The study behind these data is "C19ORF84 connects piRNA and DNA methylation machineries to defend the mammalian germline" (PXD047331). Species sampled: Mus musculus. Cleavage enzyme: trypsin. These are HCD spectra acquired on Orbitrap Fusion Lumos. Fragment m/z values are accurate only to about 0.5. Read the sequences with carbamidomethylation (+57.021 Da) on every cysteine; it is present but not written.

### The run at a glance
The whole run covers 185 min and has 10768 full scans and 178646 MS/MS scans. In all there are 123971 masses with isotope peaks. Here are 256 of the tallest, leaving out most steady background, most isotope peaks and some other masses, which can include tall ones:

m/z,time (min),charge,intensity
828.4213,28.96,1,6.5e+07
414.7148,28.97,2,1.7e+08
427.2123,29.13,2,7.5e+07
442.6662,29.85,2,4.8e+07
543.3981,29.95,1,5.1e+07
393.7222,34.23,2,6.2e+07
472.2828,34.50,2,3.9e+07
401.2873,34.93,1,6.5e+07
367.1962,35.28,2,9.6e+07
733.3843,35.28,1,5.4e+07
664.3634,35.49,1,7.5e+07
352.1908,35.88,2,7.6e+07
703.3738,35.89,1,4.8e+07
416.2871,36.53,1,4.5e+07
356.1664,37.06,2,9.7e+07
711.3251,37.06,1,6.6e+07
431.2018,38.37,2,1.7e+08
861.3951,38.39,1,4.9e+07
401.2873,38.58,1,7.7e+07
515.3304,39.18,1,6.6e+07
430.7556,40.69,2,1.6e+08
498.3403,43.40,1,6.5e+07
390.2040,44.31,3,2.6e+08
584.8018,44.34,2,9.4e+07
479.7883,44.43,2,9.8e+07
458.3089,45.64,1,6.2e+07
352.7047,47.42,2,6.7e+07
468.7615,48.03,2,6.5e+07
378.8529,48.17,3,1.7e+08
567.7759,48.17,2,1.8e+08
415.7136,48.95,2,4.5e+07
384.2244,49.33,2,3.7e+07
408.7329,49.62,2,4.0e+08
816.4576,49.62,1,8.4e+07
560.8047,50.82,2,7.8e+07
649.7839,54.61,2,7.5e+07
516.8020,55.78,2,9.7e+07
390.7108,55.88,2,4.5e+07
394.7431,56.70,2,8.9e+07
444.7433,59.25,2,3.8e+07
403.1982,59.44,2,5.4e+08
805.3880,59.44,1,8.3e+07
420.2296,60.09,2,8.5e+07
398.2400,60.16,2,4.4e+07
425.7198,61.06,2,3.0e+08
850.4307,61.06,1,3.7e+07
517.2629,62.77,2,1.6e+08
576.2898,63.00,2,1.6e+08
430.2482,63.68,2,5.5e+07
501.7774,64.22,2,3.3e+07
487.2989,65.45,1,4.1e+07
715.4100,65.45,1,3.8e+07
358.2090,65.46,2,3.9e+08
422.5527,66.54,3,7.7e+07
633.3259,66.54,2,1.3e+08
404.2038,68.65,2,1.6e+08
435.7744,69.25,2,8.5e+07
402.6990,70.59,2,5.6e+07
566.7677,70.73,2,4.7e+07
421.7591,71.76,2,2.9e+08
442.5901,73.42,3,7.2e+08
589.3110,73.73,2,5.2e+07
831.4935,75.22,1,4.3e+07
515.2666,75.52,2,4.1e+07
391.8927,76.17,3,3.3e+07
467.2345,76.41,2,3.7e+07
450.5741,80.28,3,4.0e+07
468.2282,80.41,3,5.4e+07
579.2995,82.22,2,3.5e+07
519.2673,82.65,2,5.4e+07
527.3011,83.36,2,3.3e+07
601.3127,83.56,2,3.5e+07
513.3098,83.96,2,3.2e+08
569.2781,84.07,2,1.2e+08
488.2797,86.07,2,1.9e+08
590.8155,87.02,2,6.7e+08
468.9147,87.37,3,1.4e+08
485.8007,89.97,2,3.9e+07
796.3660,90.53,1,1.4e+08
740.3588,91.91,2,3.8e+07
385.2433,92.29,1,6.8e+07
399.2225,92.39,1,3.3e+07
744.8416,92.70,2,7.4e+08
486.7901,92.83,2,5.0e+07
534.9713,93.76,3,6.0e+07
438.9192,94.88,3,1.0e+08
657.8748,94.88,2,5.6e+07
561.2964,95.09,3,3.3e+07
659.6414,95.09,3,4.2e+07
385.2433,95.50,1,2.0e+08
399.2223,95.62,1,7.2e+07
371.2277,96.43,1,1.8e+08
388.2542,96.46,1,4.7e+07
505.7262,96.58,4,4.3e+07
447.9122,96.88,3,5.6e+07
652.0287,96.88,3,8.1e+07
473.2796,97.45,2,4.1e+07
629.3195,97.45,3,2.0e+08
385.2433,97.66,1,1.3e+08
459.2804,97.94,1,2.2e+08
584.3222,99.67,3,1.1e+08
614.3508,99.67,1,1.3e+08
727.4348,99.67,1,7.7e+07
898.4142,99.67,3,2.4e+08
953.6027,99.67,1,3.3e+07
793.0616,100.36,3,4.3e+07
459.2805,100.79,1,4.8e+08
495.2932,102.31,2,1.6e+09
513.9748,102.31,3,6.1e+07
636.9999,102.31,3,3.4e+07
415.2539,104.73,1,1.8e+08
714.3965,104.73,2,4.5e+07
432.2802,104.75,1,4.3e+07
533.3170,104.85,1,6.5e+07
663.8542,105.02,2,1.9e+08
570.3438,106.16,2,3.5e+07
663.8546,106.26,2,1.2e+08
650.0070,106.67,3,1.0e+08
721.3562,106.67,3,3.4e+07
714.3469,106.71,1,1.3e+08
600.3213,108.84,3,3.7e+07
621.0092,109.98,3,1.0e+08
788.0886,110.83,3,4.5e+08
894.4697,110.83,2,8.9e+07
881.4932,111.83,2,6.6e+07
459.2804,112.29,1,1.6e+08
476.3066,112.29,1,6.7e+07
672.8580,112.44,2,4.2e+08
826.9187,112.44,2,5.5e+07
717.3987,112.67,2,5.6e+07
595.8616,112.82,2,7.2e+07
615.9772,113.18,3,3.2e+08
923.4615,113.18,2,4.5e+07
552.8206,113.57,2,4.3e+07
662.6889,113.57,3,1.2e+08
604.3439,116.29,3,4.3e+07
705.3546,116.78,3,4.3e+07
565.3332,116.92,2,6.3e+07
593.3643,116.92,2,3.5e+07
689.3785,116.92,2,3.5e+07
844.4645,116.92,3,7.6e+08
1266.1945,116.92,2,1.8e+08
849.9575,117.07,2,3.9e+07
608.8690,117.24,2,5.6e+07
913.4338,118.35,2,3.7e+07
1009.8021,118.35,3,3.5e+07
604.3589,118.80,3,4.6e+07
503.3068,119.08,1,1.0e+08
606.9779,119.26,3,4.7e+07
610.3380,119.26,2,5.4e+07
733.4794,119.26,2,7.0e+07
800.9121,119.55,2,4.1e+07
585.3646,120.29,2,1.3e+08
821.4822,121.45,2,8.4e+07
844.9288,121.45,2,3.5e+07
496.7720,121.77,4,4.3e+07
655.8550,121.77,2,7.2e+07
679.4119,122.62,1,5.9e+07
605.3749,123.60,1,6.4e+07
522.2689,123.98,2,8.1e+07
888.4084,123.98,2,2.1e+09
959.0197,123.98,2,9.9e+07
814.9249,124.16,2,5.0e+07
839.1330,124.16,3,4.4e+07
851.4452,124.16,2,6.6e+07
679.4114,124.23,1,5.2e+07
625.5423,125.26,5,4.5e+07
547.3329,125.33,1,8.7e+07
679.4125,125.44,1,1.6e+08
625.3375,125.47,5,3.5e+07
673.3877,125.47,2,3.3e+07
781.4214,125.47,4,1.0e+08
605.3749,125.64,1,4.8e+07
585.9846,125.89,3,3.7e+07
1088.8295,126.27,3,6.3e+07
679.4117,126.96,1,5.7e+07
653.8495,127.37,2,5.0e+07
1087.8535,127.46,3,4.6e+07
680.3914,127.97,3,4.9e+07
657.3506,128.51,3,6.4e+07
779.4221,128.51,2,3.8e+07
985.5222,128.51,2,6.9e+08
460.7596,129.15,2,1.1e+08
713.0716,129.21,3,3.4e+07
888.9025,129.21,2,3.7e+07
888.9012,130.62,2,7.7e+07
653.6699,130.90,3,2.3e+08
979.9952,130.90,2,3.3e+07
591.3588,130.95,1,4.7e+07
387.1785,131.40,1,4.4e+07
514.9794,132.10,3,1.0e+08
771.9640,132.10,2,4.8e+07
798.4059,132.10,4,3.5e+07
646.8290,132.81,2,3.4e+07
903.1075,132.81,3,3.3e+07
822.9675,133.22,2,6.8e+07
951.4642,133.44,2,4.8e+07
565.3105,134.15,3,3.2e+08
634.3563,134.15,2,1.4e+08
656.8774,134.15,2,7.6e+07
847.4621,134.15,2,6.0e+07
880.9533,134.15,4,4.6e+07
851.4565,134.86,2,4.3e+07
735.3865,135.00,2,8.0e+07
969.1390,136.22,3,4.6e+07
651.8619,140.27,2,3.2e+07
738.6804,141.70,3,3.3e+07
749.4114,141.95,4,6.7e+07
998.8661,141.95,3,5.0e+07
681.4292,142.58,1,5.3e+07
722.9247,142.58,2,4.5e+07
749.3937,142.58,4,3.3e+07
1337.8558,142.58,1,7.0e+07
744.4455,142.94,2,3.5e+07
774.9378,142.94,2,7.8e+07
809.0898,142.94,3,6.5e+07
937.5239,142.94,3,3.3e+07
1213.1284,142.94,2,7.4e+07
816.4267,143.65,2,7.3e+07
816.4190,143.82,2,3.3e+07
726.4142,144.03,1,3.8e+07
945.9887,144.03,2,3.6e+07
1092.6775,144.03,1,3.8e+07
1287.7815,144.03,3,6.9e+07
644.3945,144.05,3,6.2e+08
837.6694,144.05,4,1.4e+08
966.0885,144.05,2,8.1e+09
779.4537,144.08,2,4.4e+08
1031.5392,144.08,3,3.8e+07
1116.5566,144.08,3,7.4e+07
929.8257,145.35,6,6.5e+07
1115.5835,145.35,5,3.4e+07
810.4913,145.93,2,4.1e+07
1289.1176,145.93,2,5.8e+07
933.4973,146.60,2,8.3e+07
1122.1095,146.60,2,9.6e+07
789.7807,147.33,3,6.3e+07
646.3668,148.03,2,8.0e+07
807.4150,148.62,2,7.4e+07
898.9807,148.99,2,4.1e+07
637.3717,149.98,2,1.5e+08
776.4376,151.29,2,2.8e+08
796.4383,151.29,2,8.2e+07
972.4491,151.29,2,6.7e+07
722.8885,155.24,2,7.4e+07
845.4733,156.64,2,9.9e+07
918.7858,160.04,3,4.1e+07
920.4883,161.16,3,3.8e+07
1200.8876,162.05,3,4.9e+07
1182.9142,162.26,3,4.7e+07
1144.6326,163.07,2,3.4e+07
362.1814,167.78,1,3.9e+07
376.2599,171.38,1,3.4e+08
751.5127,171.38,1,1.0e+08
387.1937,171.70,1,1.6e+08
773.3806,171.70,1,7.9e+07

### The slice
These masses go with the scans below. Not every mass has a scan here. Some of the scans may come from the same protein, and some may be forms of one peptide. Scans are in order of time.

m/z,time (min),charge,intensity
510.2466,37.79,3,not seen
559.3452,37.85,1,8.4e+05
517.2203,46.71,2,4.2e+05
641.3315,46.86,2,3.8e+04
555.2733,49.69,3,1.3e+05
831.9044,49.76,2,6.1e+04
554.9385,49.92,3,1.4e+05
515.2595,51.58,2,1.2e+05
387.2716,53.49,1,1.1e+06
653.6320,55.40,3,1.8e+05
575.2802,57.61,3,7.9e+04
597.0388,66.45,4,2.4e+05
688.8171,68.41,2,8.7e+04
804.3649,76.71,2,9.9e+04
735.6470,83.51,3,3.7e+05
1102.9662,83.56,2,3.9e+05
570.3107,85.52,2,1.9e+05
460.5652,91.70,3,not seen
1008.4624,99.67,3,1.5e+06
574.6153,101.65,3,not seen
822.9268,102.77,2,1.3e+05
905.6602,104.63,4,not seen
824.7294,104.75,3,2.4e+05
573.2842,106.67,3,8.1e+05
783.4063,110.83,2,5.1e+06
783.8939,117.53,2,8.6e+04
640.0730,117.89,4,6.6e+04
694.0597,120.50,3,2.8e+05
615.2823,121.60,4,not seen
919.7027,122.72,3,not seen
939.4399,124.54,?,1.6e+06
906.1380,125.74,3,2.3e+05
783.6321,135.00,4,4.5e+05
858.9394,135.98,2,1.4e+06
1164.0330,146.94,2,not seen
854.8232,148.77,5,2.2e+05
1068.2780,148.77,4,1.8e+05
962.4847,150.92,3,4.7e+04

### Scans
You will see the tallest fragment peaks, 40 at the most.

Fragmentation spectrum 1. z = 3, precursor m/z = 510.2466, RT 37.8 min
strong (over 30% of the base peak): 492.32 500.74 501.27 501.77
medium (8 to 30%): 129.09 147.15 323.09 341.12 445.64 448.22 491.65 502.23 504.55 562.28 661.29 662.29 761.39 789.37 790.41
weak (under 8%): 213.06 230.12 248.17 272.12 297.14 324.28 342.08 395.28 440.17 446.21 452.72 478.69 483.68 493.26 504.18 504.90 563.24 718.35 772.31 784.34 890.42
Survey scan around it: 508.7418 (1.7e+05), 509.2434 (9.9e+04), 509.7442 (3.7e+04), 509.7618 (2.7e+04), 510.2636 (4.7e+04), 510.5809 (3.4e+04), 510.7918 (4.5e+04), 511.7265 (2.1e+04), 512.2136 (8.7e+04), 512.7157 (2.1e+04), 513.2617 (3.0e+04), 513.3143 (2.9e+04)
Interpretation: HSGASAEVQKEEEK
Confidence in the match: low
Protein: DnaJ homolog subfamily C member 7 (Dnajc7, Q9QYI3), if the peptide is right
Fragment matches:
  129.09 y(1)-H2O
  147.15 y(1)
  440.17 b(5)
  445.64 y(7)++
  500.74 y(8)-H2O++
  504.55 prec-H2O+++
  772.31 y(6)-H2O

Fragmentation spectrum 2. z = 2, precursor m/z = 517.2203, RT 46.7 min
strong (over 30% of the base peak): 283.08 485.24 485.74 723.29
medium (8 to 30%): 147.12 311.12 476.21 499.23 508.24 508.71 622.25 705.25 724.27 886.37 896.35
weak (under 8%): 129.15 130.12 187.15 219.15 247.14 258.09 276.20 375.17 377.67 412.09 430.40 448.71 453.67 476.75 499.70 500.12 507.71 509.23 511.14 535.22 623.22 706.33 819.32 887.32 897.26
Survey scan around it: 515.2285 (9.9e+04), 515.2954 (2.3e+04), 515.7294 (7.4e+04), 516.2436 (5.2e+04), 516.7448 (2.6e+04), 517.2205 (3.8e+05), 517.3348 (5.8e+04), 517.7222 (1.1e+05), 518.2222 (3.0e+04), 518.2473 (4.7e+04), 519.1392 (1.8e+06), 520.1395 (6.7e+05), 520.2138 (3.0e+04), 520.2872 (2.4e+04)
Interpretation: M[+15.9949]YTSCVEK
Confidence in the match: high
Protein: Ubiquinol-cytochrome c reductase complex assembly factor 1 (Uqcc1, Q9CWU6)
Fragment matches:
  129.15 y(1)-H2O
  147.12 y(1)
  258.09 y(2)-H2O
  276.20 y(2)
  283.08 a(2)
  311.12 b(2)
  375.17 y(3)
  412.09 b(3)
  499.23 b(4)
  508.24 prec-H2O++
  535.22 y(4)
  622.25 y(5)
  623.22 y(5) 13C
  705.25 y(6)-H2O
  723.29 y(6)
  724.27 y(6) 13C
  886.37 y(7)
  887.32 b(7)

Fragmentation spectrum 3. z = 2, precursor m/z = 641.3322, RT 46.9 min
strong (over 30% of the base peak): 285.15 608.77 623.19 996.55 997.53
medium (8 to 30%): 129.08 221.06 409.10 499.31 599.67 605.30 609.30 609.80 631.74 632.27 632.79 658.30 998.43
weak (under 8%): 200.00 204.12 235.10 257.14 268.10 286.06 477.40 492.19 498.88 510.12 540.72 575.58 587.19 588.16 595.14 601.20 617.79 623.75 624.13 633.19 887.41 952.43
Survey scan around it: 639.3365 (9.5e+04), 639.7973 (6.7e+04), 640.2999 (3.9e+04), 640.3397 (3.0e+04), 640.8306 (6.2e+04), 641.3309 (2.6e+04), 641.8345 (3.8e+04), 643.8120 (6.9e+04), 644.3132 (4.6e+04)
Interpretation: M[+15.9949]HPQIIQQNR picked at isotope +1
Confidence in the match: low
Protein: RNA exonuclease 4 (Rexo4, Q6PAQ4), if the peptide is right
Fragment matches:
  257.14 a(2)
  268.10 b(2)-NH3
  285.15 b(2)
  492.19 b(4)-H2O
  498.88 y(8)++
  510.12 b(4)
  605.30 b(5)-H2O
  623.19 b(5)
  631.74 prec-H2O++
  658.30 y(5)
  996.55 y(8)
  997.53 y(8) 13C

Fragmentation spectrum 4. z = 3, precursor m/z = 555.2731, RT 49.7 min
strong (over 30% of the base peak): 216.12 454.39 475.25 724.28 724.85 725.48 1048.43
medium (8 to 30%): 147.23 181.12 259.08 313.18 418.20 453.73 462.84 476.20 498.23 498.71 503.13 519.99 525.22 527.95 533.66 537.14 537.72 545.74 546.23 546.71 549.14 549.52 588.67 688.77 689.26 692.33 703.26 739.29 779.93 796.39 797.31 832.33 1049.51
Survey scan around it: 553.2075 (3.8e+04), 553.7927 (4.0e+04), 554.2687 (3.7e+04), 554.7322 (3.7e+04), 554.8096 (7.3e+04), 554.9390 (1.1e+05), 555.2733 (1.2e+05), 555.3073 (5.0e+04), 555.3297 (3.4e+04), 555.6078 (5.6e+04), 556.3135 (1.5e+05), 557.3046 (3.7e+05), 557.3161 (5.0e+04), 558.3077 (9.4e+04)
Interpretation: SQAAEKPLVSQM[+15.9949]DDK picked at isotope +1
Confidence in the match: high
Protein: RNA exonuclease 4 (Rexo4, Q6PAQ4)
Fragment matches:
  147.23 y(1)
  216.12 b(2)
  259.08 a(3)
  453.73 b(9)-H2O++ or y(12)-H2O+++
  462.84 b(9)++
  525.22 y(9)++
  549.14 prec-H2O+++
  588.67 y(10)++
  688.77 y(12)++
  692.33 b(13)-H2O++
  724.28 y(13)++
  739.29 y(6)
  1048.43 y(9)
  1049.51 y(9) 13C

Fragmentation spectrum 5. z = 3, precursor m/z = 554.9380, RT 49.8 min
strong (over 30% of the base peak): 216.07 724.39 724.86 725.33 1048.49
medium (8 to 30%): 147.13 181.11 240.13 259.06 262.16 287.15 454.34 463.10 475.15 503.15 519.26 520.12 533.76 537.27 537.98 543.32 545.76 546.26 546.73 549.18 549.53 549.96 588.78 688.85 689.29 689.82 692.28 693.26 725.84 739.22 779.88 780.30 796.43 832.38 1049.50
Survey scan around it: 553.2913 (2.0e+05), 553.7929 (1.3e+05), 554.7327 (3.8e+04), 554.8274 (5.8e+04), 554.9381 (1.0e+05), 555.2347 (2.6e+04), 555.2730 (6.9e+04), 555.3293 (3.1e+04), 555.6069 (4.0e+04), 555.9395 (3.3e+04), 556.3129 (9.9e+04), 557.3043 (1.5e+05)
Interpretation: SQAAEKPLVSQM[+15.9949]DDK
Confidence in the match: high
Protein: RNA exonuclease 4 (Rexo4, Q6PAQ4)
Fragment matches:
  147.13 y(1)
  216.07 b(2)
  259.06 a(3)
  262.16 y(2)
  287.15 b(3)
  463.10 b(9)++
  549.18 prec-H2O+++
  588.78 y(10)++
  688.85 y(12)++
  692.28 b(13)-H2O++
  724.39 y(13)++
  739.22 y(6)
  1048.49 y(9)
  1049.50 y(9) 13C

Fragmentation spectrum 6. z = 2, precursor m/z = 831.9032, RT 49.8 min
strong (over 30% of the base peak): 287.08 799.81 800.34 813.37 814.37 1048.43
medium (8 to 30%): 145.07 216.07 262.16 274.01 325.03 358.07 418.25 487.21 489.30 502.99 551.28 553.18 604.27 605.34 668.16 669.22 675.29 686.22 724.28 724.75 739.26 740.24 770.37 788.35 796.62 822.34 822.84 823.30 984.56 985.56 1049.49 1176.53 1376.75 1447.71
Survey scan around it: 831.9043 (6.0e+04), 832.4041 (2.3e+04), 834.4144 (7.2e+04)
The same neutral mass as scan 5, in a different charge state and at about the same time. The peaks in common include scan 5's b(2), b(3), y(2), y(6), y(9) and y(13)++.
Interpretation: SQAAEKPLVSQM[+15.9949]DDK
Confidence in the match: high
Protein: RNA exonuclease 4 (Rexo4, Q6PAQ4)
Fragment matches:
  216.07 b(2)
  262.16 y(2)
  287.08 b(3)
  358.07 b(4)
  487.21 b(5)
  724.28 y(13)++
  739.26 y(6)
  788.35 y(14)++
  822.84 prec-H2O++
  1048.43 y(9)
  1049.49 y(9) 13C
  1176.53 y(10)
  1376.75 y(12)
  1447.71 y(13)

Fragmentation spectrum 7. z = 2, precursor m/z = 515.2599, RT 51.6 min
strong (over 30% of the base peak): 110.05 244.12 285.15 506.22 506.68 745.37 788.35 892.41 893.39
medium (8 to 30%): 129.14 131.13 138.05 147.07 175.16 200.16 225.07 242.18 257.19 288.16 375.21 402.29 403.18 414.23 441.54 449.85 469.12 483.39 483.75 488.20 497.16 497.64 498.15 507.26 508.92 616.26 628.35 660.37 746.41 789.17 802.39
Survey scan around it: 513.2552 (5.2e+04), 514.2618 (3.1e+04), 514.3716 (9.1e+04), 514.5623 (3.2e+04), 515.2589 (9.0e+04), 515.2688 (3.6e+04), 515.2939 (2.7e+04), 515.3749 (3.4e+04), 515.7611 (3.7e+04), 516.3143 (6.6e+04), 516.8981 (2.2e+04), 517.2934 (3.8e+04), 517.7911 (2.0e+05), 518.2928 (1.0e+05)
Interpretation: HFEQAIER
Confidence in the match: fairly high
Protein: Mitochondrial inner membrane m-AAA protease component AFG3L2 (Afg3l2, Q8JZQ2) (or a close relative)
Fragment matches:
  175.16 y(1)
  257.19 a(2)
  285.15 b(2)
  414.23 b(3)
  488.20 y(4)
  506.68 prec-H2O++
  616.26 y(5)
  745.37 y(6)
  746.41 y(6) 13C
  892.41 y(7)
  893.39 y(7) 13C

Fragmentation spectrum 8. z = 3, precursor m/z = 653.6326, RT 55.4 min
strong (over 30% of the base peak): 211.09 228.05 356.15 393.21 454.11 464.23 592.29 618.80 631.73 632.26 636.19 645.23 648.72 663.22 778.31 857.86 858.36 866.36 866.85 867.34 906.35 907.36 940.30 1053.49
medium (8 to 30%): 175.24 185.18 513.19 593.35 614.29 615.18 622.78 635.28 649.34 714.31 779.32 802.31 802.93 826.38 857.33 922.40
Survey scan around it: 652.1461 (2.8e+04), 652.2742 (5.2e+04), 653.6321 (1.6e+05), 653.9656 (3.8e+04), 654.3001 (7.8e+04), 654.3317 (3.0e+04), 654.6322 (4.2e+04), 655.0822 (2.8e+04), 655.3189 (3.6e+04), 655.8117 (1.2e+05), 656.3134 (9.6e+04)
Interpretation: VQQAEHCSIQDAQAAM[+15.9949]R
Confidence in the match: high
Protein: RNA exonuclease 4 (Rexo4, Q6PAQ4)
Fragment matches:
  175.24 y(1)
  211.09 b(2)-NH3
  228.05 b(2)
  356.15 b(3)
  393.21 y(3)
  454.11 y(8)++
  464.23 y(4)
  592.29 y(5)
  593.35 y(5) 13C
  645.23 y(6)-H2O
  648.72 b(11)++
  663.22 y(6)
  778.31 y(7)
  779.32 y(7) 13C
  802.31 y(14)++
  857.33 y(15)-H2O++
  866.36 y(15)++
  906.35 y(8)
  907.36 y(8) 13C
  940.30 b(8)
  1053.49 b(9)

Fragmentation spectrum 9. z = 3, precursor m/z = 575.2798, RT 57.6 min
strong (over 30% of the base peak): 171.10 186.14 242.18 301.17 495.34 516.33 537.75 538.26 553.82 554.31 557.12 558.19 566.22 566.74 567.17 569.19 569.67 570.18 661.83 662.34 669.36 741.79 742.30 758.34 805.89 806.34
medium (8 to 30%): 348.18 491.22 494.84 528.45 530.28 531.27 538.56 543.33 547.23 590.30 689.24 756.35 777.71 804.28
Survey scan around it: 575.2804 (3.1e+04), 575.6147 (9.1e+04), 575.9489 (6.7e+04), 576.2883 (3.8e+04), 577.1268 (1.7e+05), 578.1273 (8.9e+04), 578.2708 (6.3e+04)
Interpretation: [+42.0106]-AGACGKPHM[+15.9949]SPASLPGK
Confidence in the match: high
Protein: Ribosome biogenesis protein BOP1 (Bop1, P97452)
Fragment matches:
  171.10 b(2)
  186.14 y(2)-H2O
  242.18 b(3)
  301.17 y(3)
  528.45 b(10)++
  537.75 y(16)+++
  662.34 y(13)++
  669.36 y(7)
  742.30 y(14)++
  756.35 y(8)
  777.71 y(15)++
  805.89 y(16)++

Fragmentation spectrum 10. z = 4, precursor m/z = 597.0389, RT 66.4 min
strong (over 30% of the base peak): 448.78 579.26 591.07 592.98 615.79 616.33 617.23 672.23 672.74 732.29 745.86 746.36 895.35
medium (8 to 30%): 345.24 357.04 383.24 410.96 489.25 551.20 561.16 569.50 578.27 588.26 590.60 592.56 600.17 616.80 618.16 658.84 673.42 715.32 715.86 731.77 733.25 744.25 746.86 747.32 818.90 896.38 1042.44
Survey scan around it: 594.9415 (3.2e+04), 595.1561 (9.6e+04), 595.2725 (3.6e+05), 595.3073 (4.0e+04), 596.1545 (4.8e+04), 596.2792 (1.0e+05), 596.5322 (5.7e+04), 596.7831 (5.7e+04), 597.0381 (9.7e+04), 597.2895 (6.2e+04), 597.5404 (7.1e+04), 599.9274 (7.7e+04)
Interpretation: SRRPEHSGPPELFYDQNEAR
Confidence in the match: fairly high
Protein: 18S rRNA (guanine-N(7))-methyltransferase (Bud23, Q9CY21)
Fragment matches:
  383.24 b(3)-NH3
  410.96 b(11)+++
  489.25 y(4)
  551.20 b(10)++
  578.27 y(9)++
  590.60 b(15)+++
  592.56 prec-H2O++++
  600.17 y(5)-NH3
  615.79 b(11)++
  672.23 b(12)++
  732.29 y(6)
  733.25 y(6) 13C
  745.86 b(13)++
  895.35 y(7)
  896.38 y(7) 13C
  1042.44 y(8)

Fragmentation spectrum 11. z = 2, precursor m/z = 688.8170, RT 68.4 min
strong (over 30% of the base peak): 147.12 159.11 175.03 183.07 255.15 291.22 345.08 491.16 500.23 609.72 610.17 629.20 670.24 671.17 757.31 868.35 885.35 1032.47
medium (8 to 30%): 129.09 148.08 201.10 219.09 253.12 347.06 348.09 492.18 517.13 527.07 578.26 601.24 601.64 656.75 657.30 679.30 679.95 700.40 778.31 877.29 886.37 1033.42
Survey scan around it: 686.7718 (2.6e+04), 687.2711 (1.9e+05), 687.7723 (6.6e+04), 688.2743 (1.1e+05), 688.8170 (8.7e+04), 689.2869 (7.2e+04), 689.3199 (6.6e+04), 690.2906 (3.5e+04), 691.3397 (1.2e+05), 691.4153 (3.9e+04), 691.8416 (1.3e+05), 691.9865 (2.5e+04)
Interpretation: SAWM[+15.9949]QQEPVER
Confidence in the match: high
Protein: Ribosome biogenesis protein BOP1 (Bop1, P97452)
Fragment matches:
  159.11 Imm-W
  175.03 y(1)
  345.08 b(3)
  500.23 y(4)
  517.13 y(8)++
  609.72 y(9)++
  629.20 y(5)
  679.95 prec-H2O++
  757.31 y(6)
  877.29 b(7)
  885.35 y(7)
  886.37 y(7) 13C
  1032.47 y(8)
  1033.42 y(8) 13C

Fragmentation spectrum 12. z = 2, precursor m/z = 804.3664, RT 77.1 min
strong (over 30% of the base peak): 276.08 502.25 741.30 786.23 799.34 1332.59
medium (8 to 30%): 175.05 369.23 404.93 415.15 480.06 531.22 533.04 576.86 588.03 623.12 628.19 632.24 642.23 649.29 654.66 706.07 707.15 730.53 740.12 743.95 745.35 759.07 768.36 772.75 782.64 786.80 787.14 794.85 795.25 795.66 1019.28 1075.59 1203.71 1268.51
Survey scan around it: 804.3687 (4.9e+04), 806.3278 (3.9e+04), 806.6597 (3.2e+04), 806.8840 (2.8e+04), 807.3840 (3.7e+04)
Interpretation: FQEGAEM[+15.9949]PLSPEEK
Confidence in the match: high
Protein: Zinc finger protein 768 (Znf768, Q8R0T2)
Fragment matches:
  276.08 y(2) or b(2)
  404.93 b(3) or y(3)
  502.25 y(4)
  533.04 b(5)
  795.25 prec-H2O++
  799.34 y(7)
  1019.28 b(9)
  1075.59 y(9)
  1203.71 y(11) or b(11)
  1332.59 y(12)

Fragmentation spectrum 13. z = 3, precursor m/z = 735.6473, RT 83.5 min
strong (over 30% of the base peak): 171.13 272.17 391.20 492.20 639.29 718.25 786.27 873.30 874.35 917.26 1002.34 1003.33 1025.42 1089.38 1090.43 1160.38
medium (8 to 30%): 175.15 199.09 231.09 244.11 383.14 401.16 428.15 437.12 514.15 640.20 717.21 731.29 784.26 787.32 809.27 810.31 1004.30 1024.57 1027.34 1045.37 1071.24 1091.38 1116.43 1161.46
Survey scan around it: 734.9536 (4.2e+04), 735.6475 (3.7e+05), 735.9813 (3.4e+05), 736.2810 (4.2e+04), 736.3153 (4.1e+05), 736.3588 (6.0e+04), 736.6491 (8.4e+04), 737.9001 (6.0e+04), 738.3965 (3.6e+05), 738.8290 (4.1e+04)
Interpretation: GLTESQDADQASESM[+15.9949]FTSER
Confidence in the match: high
Protein: 18S rRNA (guanine-N(7))-methyltransferase (Bud23, Q9CY21)
Fragment matches:
  171.13 b(2)
  175.15 y(1)
  244.11 a(3)
  272.17 b(3)
  383.14 b(4)-H2O
  391.20 y(3)
  401.16 b(4)
  437.12 y(7)++
  492.20 y(4)
  514.15 b(10)-H2O++
  639.29 y(5)
  640.20 y(5) 13C
  731.29 b(7)
  784.26 b(8)-H2O or b(15)++
  786.27 y(6)
  787.32 y(6) 13C
  873.30 y(7)
  874.35 y(7) 13C
  917.26 b(9)
  1002.34 y(8)
  1003.33 y(8) 13C
  1027.34 b(10)-H2O
  1045.37 b(10)
  1089.38 y(9)
  1090.43 y(9) 13C
  1116.43 b(11)
  1160.38 y(10)
  1161.46 y(10) 13C

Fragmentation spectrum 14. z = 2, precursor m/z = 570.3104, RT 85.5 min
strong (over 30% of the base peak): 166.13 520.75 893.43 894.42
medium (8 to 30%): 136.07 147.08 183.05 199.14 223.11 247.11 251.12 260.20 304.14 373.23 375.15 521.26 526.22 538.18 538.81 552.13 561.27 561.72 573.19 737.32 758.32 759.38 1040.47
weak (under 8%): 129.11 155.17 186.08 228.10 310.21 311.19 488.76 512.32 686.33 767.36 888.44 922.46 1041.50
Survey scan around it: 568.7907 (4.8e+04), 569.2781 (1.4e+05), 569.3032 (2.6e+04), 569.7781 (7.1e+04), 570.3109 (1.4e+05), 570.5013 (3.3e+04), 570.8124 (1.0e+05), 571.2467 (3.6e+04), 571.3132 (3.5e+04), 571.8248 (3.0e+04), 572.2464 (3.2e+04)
Interpretation: VM[+15.9949]GVNSYILK
Confidence in the match: high
Protein: Ubiquinol-cytochrome c reductase complex assembly factor 1 (Uqcc1, Q9CWU6)
Fragment matches:
  129.11 y(1)-H2O
  136.07 Imm-Y
  147.08 y(1)
  247.11 b(2)
  260.20 y(2)
  304.14 b(3)
  373.23 y(3)
  375.15 a(4)
  520.75 y(9)++
  561.27 prec-H2O++
  737.32 y(6)
  767.36 b(7)
  893.43 y(8)
  894.42 y(8) 13C
  1040.47 y(9)
  1041.50 y(9) 13C

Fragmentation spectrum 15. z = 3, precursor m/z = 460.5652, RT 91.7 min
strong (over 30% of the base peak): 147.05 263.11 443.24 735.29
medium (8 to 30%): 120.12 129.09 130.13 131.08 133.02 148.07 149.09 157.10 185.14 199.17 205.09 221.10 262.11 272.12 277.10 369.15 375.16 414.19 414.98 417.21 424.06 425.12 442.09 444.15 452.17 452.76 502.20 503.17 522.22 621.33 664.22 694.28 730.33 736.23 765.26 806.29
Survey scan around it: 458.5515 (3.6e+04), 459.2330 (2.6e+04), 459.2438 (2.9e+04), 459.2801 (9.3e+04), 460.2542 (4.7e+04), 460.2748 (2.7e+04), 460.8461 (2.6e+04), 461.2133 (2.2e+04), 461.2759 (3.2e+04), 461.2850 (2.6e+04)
Interpretation: TRDELDQFLDK
Confidence in the match: high
Protein: Ribosome biogenesis protein BOP1 (Bop1, P97452)
Fragment matches:
  120.12 Imm-F
  129.09 y(1)-H2O
  147.05 y(1)
  262.11 y(2)
  375.16 y(3)
  502.20 b(4)
  522.22 y(4)
  730.33 b(6)
  765.26 y(6)

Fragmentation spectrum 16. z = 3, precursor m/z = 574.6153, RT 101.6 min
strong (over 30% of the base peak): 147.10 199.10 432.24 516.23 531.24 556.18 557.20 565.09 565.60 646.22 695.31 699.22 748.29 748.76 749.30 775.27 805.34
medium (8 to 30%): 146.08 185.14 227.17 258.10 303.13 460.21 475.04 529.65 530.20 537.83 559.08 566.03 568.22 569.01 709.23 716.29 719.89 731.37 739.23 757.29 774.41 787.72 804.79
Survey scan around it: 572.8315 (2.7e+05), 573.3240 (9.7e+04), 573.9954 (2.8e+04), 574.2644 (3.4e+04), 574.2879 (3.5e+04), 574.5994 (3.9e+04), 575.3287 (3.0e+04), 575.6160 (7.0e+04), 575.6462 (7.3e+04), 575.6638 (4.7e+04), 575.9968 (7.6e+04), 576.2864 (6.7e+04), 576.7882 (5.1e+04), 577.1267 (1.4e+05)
Interpretation: IIVHFM[+15.9949]W[+3.9949]EDVEQR
Confidence in the match: fairly high
Protein: Ubiquinol-cytochrome c reductase complex assembly factor 1 (Uqcc1, Q9CWU6)
Fragment matches:
  199.10 a(2)
  227.17 b(2)
  303.13 y(2)
  432.24 y(3)
  531.24 y(4)
  557.20 y(8)++
  646.22 y(5)
  699.22 y(10)++
  748.29 y(11)++
  757.29 b(6) or y(6)-H2O
  774.41 b(12)++
  775.27 y(6)
  805.34 y(12)++

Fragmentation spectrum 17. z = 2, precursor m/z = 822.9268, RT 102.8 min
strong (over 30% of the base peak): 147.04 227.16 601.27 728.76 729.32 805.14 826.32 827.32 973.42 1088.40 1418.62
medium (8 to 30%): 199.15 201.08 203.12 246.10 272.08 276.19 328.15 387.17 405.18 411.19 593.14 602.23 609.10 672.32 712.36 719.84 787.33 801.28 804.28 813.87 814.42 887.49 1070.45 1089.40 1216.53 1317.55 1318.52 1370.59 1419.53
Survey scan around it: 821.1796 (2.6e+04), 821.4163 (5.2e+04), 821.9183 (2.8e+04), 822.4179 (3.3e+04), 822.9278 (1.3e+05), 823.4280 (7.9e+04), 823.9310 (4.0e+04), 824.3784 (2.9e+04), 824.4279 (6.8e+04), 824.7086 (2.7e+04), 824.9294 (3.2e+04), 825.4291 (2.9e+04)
Interpretation: LLTTQDFPQPVEEK
Confidence in the match: high
Protein: Ubiquinol-cytochrome c reductase complex assembly factor 1 (Uqcc1, Q9CWU6)
Fragment matches:
  147.04 y(1)
  199.15 a(2)
  227.16 b(2)
  276.19 y(2)
  328.15 b(3)
  387.17 y(3)-H2O
  405.18 y(3)
  411.19 b(4)-H2O
  601.27 y(5)
  602.23 y(5) 13C
  672.32 b(6)
  712.36 y(6)-NH3
  729.32 y(6)
  801.28 b(7)-H2O
  813.87 prec-H2O++
  826.32 y(7)
  827.32 y(7) 13C
  973.42 y(8)
  1070.45 y(9)-H2O
  1088.40 y(9)
  1089.40 y(9) 13C
  1216.53 y(10)
  1317.55 y(11)
  1318.52 y(11) 13C
  1418.62 y(12)
  1419.53 y(12) 13C

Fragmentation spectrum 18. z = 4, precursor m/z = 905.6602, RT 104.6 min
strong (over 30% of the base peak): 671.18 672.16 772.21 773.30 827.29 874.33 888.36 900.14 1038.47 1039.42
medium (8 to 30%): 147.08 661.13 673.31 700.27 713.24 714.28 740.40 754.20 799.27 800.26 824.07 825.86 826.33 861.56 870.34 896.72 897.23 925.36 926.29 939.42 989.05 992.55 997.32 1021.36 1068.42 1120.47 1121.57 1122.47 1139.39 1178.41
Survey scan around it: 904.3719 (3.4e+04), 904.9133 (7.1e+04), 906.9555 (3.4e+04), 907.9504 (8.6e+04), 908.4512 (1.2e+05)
Interpretation: unassigned

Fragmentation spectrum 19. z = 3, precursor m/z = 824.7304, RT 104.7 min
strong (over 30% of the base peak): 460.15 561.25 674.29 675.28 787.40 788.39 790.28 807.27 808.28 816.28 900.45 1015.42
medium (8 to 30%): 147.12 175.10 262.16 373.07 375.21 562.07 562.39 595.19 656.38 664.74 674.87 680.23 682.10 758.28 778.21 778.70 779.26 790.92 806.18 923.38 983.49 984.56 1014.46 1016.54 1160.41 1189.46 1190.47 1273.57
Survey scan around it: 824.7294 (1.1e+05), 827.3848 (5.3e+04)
Interpretation: KQM[+15.9949]QYLDSM[+15.9949]NGEDLLLTGEVR
Confidence in the match: high
Protein: Ubiquinol-cytochrome c reductase complex assembly factor 1 (Uqcc1, Q9CWU6)
Fragment matches:
  175.10 y(1)
  460.15 y(4)
  561.25 y(5)
  562.07 y(5) 13C
  664.74 b(11)++
  674.29 y(6)
  778.21 b(13)-NH3++ or b(13)-H2O++
  787.40 y(7)
  788.39 y(7) 13C
  790.28 b(6)-H2O
  900.45 y(8)
  923.38 b(7)
  1015.42 y(9)
  1016.54 y(9) 13C

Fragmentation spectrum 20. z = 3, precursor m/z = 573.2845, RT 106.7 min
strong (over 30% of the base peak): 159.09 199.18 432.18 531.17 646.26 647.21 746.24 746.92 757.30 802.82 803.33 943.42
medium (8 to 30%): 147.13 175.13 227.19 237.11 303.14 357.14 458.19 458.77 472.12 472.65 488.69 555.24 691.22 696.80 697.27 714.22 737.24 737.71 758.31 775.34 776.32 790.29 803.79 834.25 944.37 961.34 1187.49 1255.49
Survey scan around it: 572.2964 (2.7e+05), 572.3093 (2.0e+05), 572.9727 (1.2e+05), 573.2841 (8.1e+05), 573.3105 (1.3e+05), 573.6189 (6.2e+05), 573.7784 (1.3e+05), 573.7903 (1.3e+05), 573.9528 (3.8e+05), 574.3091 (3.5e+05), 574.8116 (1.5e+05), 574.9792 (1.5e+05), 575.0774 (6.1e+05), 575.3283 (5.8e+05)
Compared with scan 16, this peptide measures about 3.99 Da lighter. The peaks in common include scan 16's b(2), y(2), y(3), y(4), y(5) and y(6). Moved by the same mass, divided by the ion's charge: that scan's y(8)++ to 555.24, y(10)++ to 696.80, y(11)++ to 746.24.
Interpretation: IIVHFM[+15.9949]WEDVEQR
Confidence in the match: high
Protein: Ubiquinol-cytochrome c reductase complex assembly factor 1 (Uqcc1, Q9CWU6)
Fragment matches:
  159.09 Imm-W
  175.13 y(1)
  199.18 a(2)
  227.19 b(2)
  303.14 y(2)
  432.18 y(3)
  472.12 b(7)++ or y(7)-H2O++
  531.17 y(4)
  555.24 y(8)++
  646.26 y(5)
  647.21 y(5) 13C
  696.80 y(10)++
  737.24 y(11)-H2O++
  746.24 y(11)++
  757.30 b(6)
  758.31 b(6) 13C
  775.34 y(6)
  776.32 y(6) 13C
  802.82 y(12)++
  943.42 b(7)
  944.37 b(7) 13C
  961.34 y(7)
  1187.49 b(9)
  1255.49 y(9)

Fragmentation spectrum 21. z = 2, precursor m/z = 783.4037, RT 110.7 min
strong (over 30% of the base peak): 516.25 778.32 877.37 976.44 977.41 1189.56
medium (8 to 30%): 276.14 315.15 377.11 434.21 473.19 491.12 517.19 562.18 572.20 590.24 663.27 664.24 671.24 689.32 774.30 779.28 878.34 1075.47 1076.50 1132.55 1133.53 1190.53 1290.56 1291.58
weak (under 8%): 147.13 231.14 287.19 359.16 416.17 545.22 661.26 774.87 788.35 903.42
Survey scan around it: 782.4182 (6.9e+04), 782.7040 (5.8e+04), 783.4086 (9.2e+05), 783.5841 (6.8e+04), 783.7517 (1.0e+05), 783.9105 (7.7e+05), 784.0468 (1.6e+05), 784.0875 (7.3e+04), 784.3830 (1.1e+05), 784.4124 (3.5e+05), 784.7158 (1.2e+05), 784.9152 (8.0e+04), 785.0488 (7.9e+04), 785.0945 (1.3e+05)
Interpretation: AGFTGGVVVDFPNSAK
Confidence in the match: high
Protein: 18S rRNA (guanine-N(7))-methyltransferase (Bud23, Q9CY21)
Fragment matches:
  147.13 y(1)
  276.14 b(3)
  287.19 y(3)-H2O
  359.16 b(4)-H2O
  377.11 b(4)
  416.17 b(5)-H2O
  434.21 b(5)
  473.19 b(6)-H2O
  491.12 b(6)
  516.25 y(5)
  517.19 y(5) 13C
  562.18 a(7)
  572.20 b(7)-H2O
  590.24 b(7)
  661.26 a(8)
  663.27 y(6)
  664.24 y(6) 13C
  671.24 b(8)-H2O
  689.32 b(8)
  774.30 prec-H2O++
  778.32 y(7)
  779.28 y(7) 13C
  788.35 b(9)
  877.37 y(8)
  878.34 y(8) 13C
  903.42 b(10)
  976.44 y(9)
  977.41 y(9) 13C
  1075.47 y(10)
  1076.50 y(10) 13C
  1132.55 y(11)
  1133.53 y(11) 13C
  1189.56 y(12)
  1190.53 y(12) 13C
  1290.56 y(13)
  1291.58 y(13) 13C

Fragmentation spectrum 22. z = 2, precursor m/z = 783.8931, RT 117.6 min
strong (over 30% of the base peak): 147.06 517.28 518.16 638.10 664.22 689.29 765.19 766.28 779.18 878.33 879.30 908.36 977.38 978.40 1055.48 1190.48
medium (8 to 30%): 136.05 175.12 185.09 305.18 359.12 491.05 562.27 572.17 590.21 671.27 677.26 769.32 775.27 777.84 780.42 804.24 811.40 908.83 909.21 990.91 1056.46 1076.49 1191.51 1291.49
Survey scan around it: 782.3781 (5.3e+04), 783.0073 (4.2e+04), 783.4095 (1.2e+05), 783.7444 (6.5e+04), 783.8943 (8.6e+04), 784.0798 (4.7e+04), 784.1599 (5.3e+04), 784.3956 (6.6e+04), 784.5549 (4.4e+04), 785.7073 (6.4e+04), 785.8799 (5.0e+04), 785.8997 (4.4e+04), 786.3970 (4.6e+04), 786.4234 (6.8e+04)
Against scan 21, this peptide measures about 0.98 Da heavier. Shared peaks include scan 21's b(6), b(7), b(8) and y(1).
Interpretation: AGFTGGVVVDFPN[+0.9840]SAK
Confidence in the match: high
Protein: 18S rRNA (guanine-N(7))-methyltransferase (Bud23, Q9CY21)
Fragment matches:
  147.06 y(1)
  305.18 y(3)
  359.12 b(4)-H2O
  491.05 b(6)
  517.28 y(5)
  562.27 a(7)
  572.17 b(7)-H2O
  590.21 b(7)
  664.22 y(6)
  671.27 b(8)-H2O
  689.29 b(8)
  779.18 y(7)
  878.33 y(8)
  879.30 y(8) 13C
  977.38 y(9)
  978.40 y(9) 13C
  1076.49 y(10)
  1190.48 y(12)
  1191.51 y(12) 13C
  1291.49 y(13)

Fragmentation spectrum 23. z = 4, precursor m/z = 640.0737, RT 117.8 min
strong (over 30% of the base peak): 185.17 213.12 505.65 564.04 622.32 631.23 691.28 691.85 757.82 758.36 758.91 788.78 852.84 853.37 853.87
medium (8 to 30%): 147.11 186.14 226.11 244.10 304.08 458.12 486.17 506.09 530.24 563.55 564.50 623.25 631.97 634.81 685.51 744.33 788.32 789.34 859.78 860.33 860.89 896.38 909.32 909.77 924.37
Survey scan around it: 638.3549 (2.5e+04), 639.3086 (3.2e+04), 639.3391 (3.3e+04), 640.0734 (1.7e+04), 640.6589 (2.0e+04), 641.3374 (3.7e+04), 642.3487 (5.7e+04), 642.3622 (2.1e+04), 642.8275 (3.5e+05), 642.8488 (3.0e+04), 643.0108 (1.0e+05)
Interpretation: WEGLPQQGFPIIFHGVM[+15.9949]GKDER
Confidence in the match: fairly high
Protein: Putative helicase MOV-10 (Mov10, P23249)
Fragment matches:
  304.08 y(2)
  486.17 b(4)
  505.65 y(13)+++
  530.24 y(4)-NH3
  758.36 y(13)++
  860.33 y(15)++
  896.38 b(8)
  924.37 y(16)++

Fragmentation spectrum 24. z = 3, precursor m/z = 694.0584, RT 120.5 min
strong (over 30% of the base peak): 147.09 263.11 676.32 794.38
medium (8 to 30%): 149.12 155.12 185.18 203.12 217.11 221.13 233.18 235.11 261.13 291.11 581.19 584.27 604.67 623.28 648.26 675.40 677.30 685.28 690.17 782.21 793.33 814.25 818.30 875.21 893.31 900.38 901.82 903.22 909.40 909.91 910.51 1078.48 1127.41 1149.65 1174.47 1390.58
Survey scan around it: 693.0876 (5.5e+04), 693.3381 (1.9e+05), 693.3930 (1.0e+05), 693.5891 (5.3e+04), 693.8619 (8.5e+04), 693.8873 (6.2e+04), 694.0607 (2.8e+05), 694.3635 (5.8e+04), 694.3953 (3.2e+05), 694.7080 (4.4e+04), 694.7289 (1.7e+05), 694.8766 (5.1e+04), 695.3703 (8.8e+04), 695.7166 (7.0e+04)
Interpretation: FLAAVAHSPLAAQLKPTTPF
Confidence in the match: fairly high
Protein: Putative helicase MOV-10 (Mov10, P23249)
Fragment matches:
  233.18 a(2)
  261.13 b(2)
  263.11 y(2)
  690.17 y(6)
  875.21 y(17)++
  909.91 b(18)++
  910.51 y(18)++
  1078.48 b(11)
  1149.65 b(12)
  1390.58 b(14)

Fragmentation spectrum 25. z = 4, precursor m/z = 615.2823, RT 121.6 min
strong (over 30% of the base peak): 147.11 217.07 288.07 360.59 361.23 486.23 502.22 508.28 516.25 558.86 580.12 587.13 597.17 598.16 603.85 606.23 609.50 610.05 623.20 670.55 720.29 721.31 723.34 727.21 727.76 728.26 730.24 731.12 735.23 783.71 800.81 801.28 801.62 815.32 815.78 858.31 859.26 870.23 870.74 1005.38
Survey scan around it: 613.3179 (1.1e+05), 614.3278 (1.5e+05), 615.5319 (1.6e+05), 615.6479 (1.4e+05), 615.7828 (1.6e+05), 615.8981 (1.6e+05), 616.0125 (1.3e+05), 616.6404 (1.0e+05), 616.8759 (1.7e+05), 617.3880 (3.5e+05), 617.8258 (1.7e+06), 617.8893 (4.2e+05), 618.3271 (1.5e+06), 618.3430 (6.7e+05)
Interpretation: TRDELDQFLDKM[+15.9949]DDPDFWR
Confidence in the match: high
Protein: Ribosome biogenesis protein BOP1 (Bop1, P97452)
Fragment matches:
  361.23 y(2)
  502.22 b(4)
  508.28 y(3)
  623.20 y(4)
  720.29 y(5)
  721.31 y(5) 13C
  727.21 y(11)++
  730.24 b(6)
  731.12 b(6) 13C
  800.81 y(12)++
  858.31 b(7)
  859.26 b(7) 13C
  1005.38 b(8)

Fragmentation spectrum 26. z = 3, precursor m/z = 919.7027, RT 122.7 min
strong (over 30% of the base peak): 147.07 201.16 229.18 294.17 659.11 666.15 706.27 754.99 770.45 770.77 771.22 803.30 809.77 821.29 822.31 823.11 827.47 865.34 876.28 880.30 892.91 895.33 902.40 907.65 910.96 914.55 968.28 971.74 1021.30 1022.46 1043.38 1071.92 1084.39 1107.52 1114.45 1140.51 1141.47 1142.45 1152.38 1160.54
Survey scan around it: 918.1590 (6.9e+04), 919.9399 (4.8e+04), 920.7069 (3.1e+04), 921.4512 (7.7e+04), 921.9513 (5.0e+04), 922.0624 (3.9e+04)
Interpretation: YDSGQDLDEEGM[+15.9949]NM[+15.9949]GDFDANNIFK
Confidence in the match: fairly high
Protein: DnaJ homolog subfamily C member 7 (Dnajc7, Q9QYI3)
Fragment matches:
  147.07 y(1)
  294.17 y(2)
  666.15 b(6)
  706.27 y(6)
  803.30 y(14)++
  809.77 b(14)++
  821.29 y(7)
  876.28 b(8)-H2O
  895.33 b(16)++
  1140.51 y(10)
  1141.47 y(10) 13C
  1152.38 b(10)

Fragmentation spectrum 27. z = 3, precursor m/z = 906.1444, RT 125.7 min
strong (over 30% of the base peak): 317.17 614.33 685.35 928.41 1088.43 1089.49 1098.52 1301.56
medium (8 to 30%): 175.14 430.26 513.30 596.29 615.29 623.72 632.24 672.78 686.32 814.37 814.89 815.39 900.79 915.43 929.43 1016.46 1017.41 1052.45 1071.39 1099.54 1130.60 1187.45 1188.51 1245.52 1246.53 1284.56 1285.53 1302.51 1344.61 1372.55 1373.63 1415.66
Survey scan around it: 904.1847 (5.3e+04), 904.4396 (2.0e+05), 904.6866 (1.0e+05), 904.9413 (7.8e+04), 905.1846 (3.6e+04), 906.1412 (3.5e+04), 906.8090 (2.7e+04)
Interpretation: KLASLTPGFSGADVANVCNEAALIAAR
Confidence in the match: high
Protein: Mitochondrial inner membrane m-AAA protease component AFG3L2 (Afg3l2, Q8JZQ2)
Fragment matches:
  175.14 y(1)
  317.17 y(3)
  430.26 y(4)
  513.30 b(5)
  596.29 b(6)-H2O or y(6)-H2O
  614.33 y(6) or b(6)
  623.72 b(13)++
  672.78 b(14)++
  685.35 y(7)
  686.32 y(7) 13C
  814.37 y(8)
  815.39 b(17)++
  915.43 b(9)
  928.41 y(9)
  929.43 y(9) 13C
  1016.46 b(20)++
  1052.45 y(21)++ or b(21)++
  1071.39 y(10)-NH3
  1088.43 y(10)
  1089.49 y(10) 13C
  1130.60 b(12)
  1187.45 y(11)
  1245.52 b(13)
  1246.53 b(13) 13C
  1284.56 y(12)-NH3
  1285.53 y(12)-NH3 13C
  1301.56 y(12)
  1302.51 y(12) 13C
  1344.61 b(14)
  1372.55 y(13)
  1373.63 y(13) 13C
  1415.66 b(15)

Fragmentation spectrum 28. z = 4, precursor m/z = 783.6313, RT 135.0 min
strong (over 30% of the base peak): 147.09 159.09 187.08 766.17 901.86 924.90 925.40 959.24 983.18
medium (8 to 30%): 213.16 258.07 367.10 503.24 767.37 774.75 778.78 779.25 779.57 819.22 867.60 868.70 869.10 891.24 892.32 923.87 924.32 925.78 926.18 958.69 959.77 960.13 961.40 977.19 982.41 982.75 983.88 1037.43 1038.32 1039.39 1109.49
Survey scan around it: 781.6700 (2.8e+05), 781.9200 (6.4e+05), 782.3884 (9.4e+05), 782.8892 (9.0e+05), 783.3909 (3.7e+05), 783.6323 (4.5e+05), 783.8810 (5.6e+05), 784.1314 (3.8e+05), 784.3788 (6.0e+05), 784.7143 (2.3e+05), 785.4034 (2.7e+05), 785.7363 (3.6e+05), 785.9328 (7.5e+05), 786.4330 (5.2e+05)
Interpretation: DAATAVEQEKEILLEM[+15.9949]IHSIQNSQDM[+15.9949]R
Confidence in the match: fairly high
Protein: BAG family molecular chaperone regulator 2 (Bag2, Q91YN9)
Fragment matches:
  159.09 a(2)
  187.08 b(2)
  258.07 b(3)
  766.17 y(6)
  779.25 prec-H2O++++
  867.60 y(14)++
  901.86 y(22)+++
  923.87 y(15)++
  925.40 y(23)+++
  959.24 y(24)+++
  982.75 y(25)+++
  1109.49 y(18)++

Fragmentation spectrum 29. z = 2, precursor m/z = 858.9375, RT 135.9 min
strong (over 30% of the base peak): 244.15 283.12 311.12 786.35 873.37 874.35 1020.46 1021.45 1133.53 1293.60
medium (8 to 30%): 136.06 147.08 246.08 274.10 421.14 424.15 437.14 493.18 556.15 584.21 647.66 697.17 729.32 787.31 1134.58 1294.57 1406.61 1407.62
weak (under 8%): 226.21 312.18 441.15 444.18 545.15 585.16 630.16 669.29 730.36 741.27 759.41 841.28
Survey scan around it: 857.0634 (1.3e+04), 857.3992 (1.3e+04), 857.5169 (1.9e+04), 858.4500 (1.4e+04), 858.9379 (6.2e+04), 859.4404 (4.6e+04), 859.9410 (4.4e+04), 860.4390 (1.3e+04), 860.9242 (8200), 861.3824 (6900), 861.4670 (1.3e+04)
Interpretation: FYLCLFSGPSTSLPK
Confidence in the match: high
Protein: 18S rRNA (guanine-N(7))-methyltransferase (Bud23, Q9CY21)
Fragment matches:
  136.06 Imm-Y
  147.08 y(1)
  226.21 y(2)-H2O
  244.15 y(2)
  283.12 a(2)
  311.12 b(2)
  424.15 b(3)
  437.14 y(9)++
  444.18 y(4)
  545.15 y(5)
  556.15 a(4)
  584.21 b(4)
  585.16 b(4) 13C
  647.66 y(12)++
  669.29 a(5)
  697.17 b(5)
  729.32 y(7)
  730.36 y(7) 13C
  786.35 y(8)
  787.31 y(8) 13C
  873.37 y(9)
  874.35 y(9) 13C
  1020.46 y(10)
  1021.45 y(10) 13C
  1133.53 y(11)
  1134.58 y(11) 13C
  1293.60 y(12)
  1294.57 y(12) 13C
  1406.61 y(13)
  1407.62 y(13) 13C

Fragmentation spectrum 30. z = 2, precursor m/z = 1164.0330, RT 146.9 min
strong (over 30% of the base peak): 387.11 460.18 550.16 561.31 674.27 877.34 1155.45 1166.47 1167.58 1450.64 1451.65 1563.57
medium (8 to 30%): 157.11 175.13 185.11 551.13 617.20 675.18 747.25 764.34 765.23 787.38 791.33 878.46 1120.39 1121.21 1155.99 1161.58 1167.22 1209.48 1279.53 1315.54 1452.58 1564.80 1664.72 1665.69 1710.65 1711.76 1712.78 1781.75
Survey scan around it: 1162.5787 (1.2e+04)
Relative to scan 19, this peptide measures about 145.12 Da lighter. Shared peaks include scan 19's y(1), y(4), y(5), y(6) and y(7).
Interpretation: [-17.0265]-QM[+15.9949]QYLDSM[+15.9949]NGEDLLLTGEVR
Confidence in the match: fairly high
Protein: Ubiquinol-cytochrome c reductase complex assembly factor 1 (Uqcc1, Q9CWU6)
Fragment matches:
  157.11 y(1)-H2O
  175.13 y(1)
  387.11 b(3)
  460.18 y(4)
  550.16 b(4)
  551.13 b(4) 13C
  561.31 y(5)
  674.27 y(6)
  675.18 y(6) 13C
  787.38 y(7)
  1155.99 prec-NH3++
  1315.54 y(12)
  1664.72 y(15)
  1665.69 y(15) 13C

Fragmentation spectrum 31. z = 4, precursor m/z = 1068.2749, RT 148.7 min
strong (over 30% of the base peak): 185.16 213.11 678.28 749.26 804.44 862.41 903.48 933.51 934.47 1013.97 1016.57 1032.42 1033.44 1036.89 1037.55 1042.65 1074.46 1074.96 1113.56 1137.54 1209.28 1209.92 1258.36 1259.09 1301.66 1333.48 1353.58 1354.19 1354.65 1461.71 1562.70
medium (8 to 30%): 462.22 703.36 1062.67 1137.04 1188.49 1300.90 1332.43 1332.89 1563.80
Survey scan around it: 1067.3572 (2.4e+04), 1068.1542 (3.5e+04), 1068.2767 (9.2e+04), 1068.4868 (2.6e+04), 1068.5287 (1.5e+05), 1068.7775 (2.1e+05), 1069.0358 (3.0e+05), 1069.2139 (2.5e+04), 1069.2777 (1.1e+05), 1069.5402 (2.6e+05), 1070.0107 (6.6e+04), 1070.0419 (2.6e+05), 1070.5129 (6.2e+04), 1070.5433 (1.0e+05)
Interpretation: LVSAQFPIDHFTHIFIDEAGHCM[+15.9949]EPESLVAIAGLM[+15.9949]DVK
Confidence in the match: fairly high
Protein: Putative helicase MOV-10 (Mov10, P23249)
Fragment matches:
  185.16 a(2)
  213.11 b(2)
  678.28 y(6)
  749.26 y(7)
  862.41 y(8)
  933.51 y(9)
  934.47 y(9) 13C
  1016.57 y(18)++
  1032.42 y(10)
  1033.44 y(10) 13C
  1042.65 b(27)+++
  1137.04 b(30)+++
  1188.49 b(21)++
  1209.28 y(32)+++
  1259.09 y(23)++
  1300.90 y(34)+++
  1332.89 y(24)++
  1353.58 y(36)+++

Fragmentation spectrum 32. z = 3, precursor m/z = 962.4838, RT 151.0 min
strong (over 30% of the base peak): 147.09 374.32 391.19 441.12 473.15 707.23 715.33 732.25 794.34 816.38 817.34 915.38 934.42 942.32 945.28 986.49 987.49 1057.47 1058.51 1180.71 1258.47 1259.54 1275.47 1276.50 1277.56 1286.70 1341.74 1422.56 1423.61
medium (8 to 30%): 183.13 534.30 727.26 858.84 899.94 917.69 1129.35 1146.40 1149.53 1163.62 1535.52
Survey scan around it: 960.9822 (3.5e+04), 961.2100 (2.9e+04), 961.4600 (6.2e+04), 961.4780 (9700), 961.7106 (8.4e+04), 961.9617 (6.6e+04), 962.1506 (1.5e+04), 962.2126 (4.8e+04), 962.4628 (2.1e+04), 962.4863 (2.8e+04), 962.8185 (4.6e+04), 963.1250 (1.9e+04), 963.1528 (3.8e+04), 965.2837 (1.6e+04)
Interpretation: QGSLYHEM[+15.9949]AIEPLDDIAAVTDILAQR
Confidence in the match: fairly high
Protein: Rhotekin (Rtkn, Q8C6B2)
Fragment matches:
  374.32 y(3)
  715.33 y(6)
  816.38 y(7)
  858.84 b(15)++
  915.38 y(8)
  945.28 b(8)-NH3
  986.49 y(9)
  1057.47 y(10)
  1129.35 b(10)-NH3
  1146.40 b(10)
  1258.47 b(11)-NH3
  1275.47 b(11)
  1276.50 b(11) 13C

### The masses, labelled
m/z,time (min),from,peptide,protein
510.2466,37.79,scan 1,HSGASAEVQKEEEK (only a guess),"Dnajc7, if the peptide is right"
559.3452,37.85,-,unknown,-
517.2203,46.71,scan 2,M[+15.9949]YTSCVEK,Uqcc1
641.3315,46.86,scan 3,M[+15.9949]HPQIIQQNR picked at isotope +1 (only a guess),"Rexo4, if the peptide is right"
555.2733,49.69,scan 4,SQAAEKPLVSQM[+15.9949]DDK picked at isotope +1,Rexo4
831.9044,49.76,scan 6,SQAAEKPLVSQM[+15.9949]DDK,Rexo4
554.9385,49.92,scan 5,SQAAEKPLVSQM[+15.9949]DDK,Rexo4
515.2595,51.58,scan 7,HFEQAIER,Afg3l2 (or a close relative)
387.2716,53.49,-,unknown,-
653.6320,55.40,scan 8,VQQAEHCSIQDAQAAM[+15.9949]R,Rexo4
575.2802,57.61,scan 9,[+42.0106]-AGACGKPHM[+15.9949]SPASLPGK,Bop1
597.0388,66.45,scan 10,SRRPEHSGPPELFYDQNEAR,Bud23
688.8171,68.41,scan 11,SAWM[+15.9949]QQEPVER,Bop1
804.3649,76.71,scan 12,FQEGAEM[+15.9949]PLSPEEK,Znf768
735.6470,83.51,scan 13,GLTESQDADQASESM[+15.9949]FTSER,Bud23
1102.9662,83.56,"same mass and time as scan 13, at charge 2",GLTESQDADQASESM[+15.9949]FTSER,Bud23
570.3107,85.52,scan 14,VM[+15.9949]GVNSYILK,Uqcc1
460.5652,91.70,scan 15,TRDELDQFLDK,Bop1
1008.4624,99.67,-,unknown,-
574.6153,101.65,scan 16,IIVHFM[+15.9949]W[+3.9949]EDVEQR,Uqcc1
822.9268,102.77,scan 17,LLTTQDFPQPVEEK,Uqcc1
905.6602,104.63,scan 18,unknown,-
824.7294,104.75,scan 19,KQM[+15.9949]QYLDSM[+15.9949]NGEDLLLTGEVR,Uqcc1
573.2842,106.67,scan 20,IIVHFM[+15.9949]WEDVEQR,Uqcc1
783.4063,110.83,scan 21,AGFTGGVVVDFPNSAK,Bud23
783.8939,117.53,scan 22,AGFTGGVVVDFPN[+0.9840]SAK,Bud23
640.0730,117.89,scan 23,WEGLPQQGFPIIFHGVM[+15.9949]GKDER,Mov10
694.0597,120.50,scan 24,FLAAVAHSPLAAQLKPTTPF,Mov10
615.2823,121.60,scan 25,TRDELDQFLDKM[+15.9949]DDPDFWR,Bop1
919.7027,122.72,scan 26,YDSGQDLDEEGM[+15.9949]NM[+15.9949]GDFDANNIFK,Dnajc7
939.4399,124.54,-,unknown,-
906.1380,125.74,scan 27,KLASLTPGFSGADVANVCNEAALIAAR,Afg3l2
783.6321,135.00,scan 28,DAATAVEQEKEILLEM[+15.9949]IHSIQNSQDM[+15.9949]R,Bag2
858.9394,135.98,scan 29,FYLCLFSGPSTSLPK,Bud23
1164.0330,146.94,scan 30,[-17.0265]-QM[+15.9949]QYLDSM[+15.9949]NGEDLLLTGEVR,Uqcc1
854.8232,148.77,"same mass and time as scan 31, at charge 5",LVSAQFPIDHFTHIFIDEAGHCM[+15.9949]EPESLVAIAGLM[+15.9949]DVK,Mov10
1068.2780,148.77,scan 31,LVSAQFPIDHFTHIFIDEAGHCM[+15.9949]EPESLVAIAGLM[+15.9949]DVK,Mov10
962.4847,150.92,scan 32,QGSLYHEM[+15.9949]AIEPLDDIAAVTDILAQR,Rtkn

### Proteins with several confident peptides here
- Scans 2, 14, 16, 17, 19, 20 and 30: 6 peptides of Ubiquinol-cytochrome c reductase complex assembly factor 1 (Uqcc1, Q9CWU6). These scans cover residues 72-85, 116-123, 170-182, 185-194 and 250-270 of its 295 residues.
- Scans 4, 5, 6 and 8: 2 peptides of RNA exonuclease 4 (Rexo4, Q6PAQ4). These scans cover residues 95-109 and 386-402 of its 432 residues. Scan 3 may belong here too.
- Scans 7 and 27: 2 peptides of Mitochondrial inner membrane m-AAA protease component AFG3L2 (Afg3l2, Q8JZQ2). These scans cover residues 507-533 and 543-550 of its 802 residues. 1 of the peptides could also come from a close relative.
- Scans 9, 11, 15 and 25: 4 peptides of Ribosome biogenesis protein BOP1 (Bop1, P97452). These scans cover residues 2-18, 151-169 and 314-324 of its 732 residues.
- Scans 10, 13, 21, 22 and 29: 4 peptides of 18S rRNA (guanine-N(7))-methyltransferase (Bud23, Q9CY21). These scans cover residues 5-24, 181-196 and 200-234 of its 281 residues.
- Scans 23, 24 and 31: 3 peptides of Putative helicase MOV-10 (Mov10, P23249). These scans cover residues 237-256, 630-667 and 767-788 of its 1004 residues.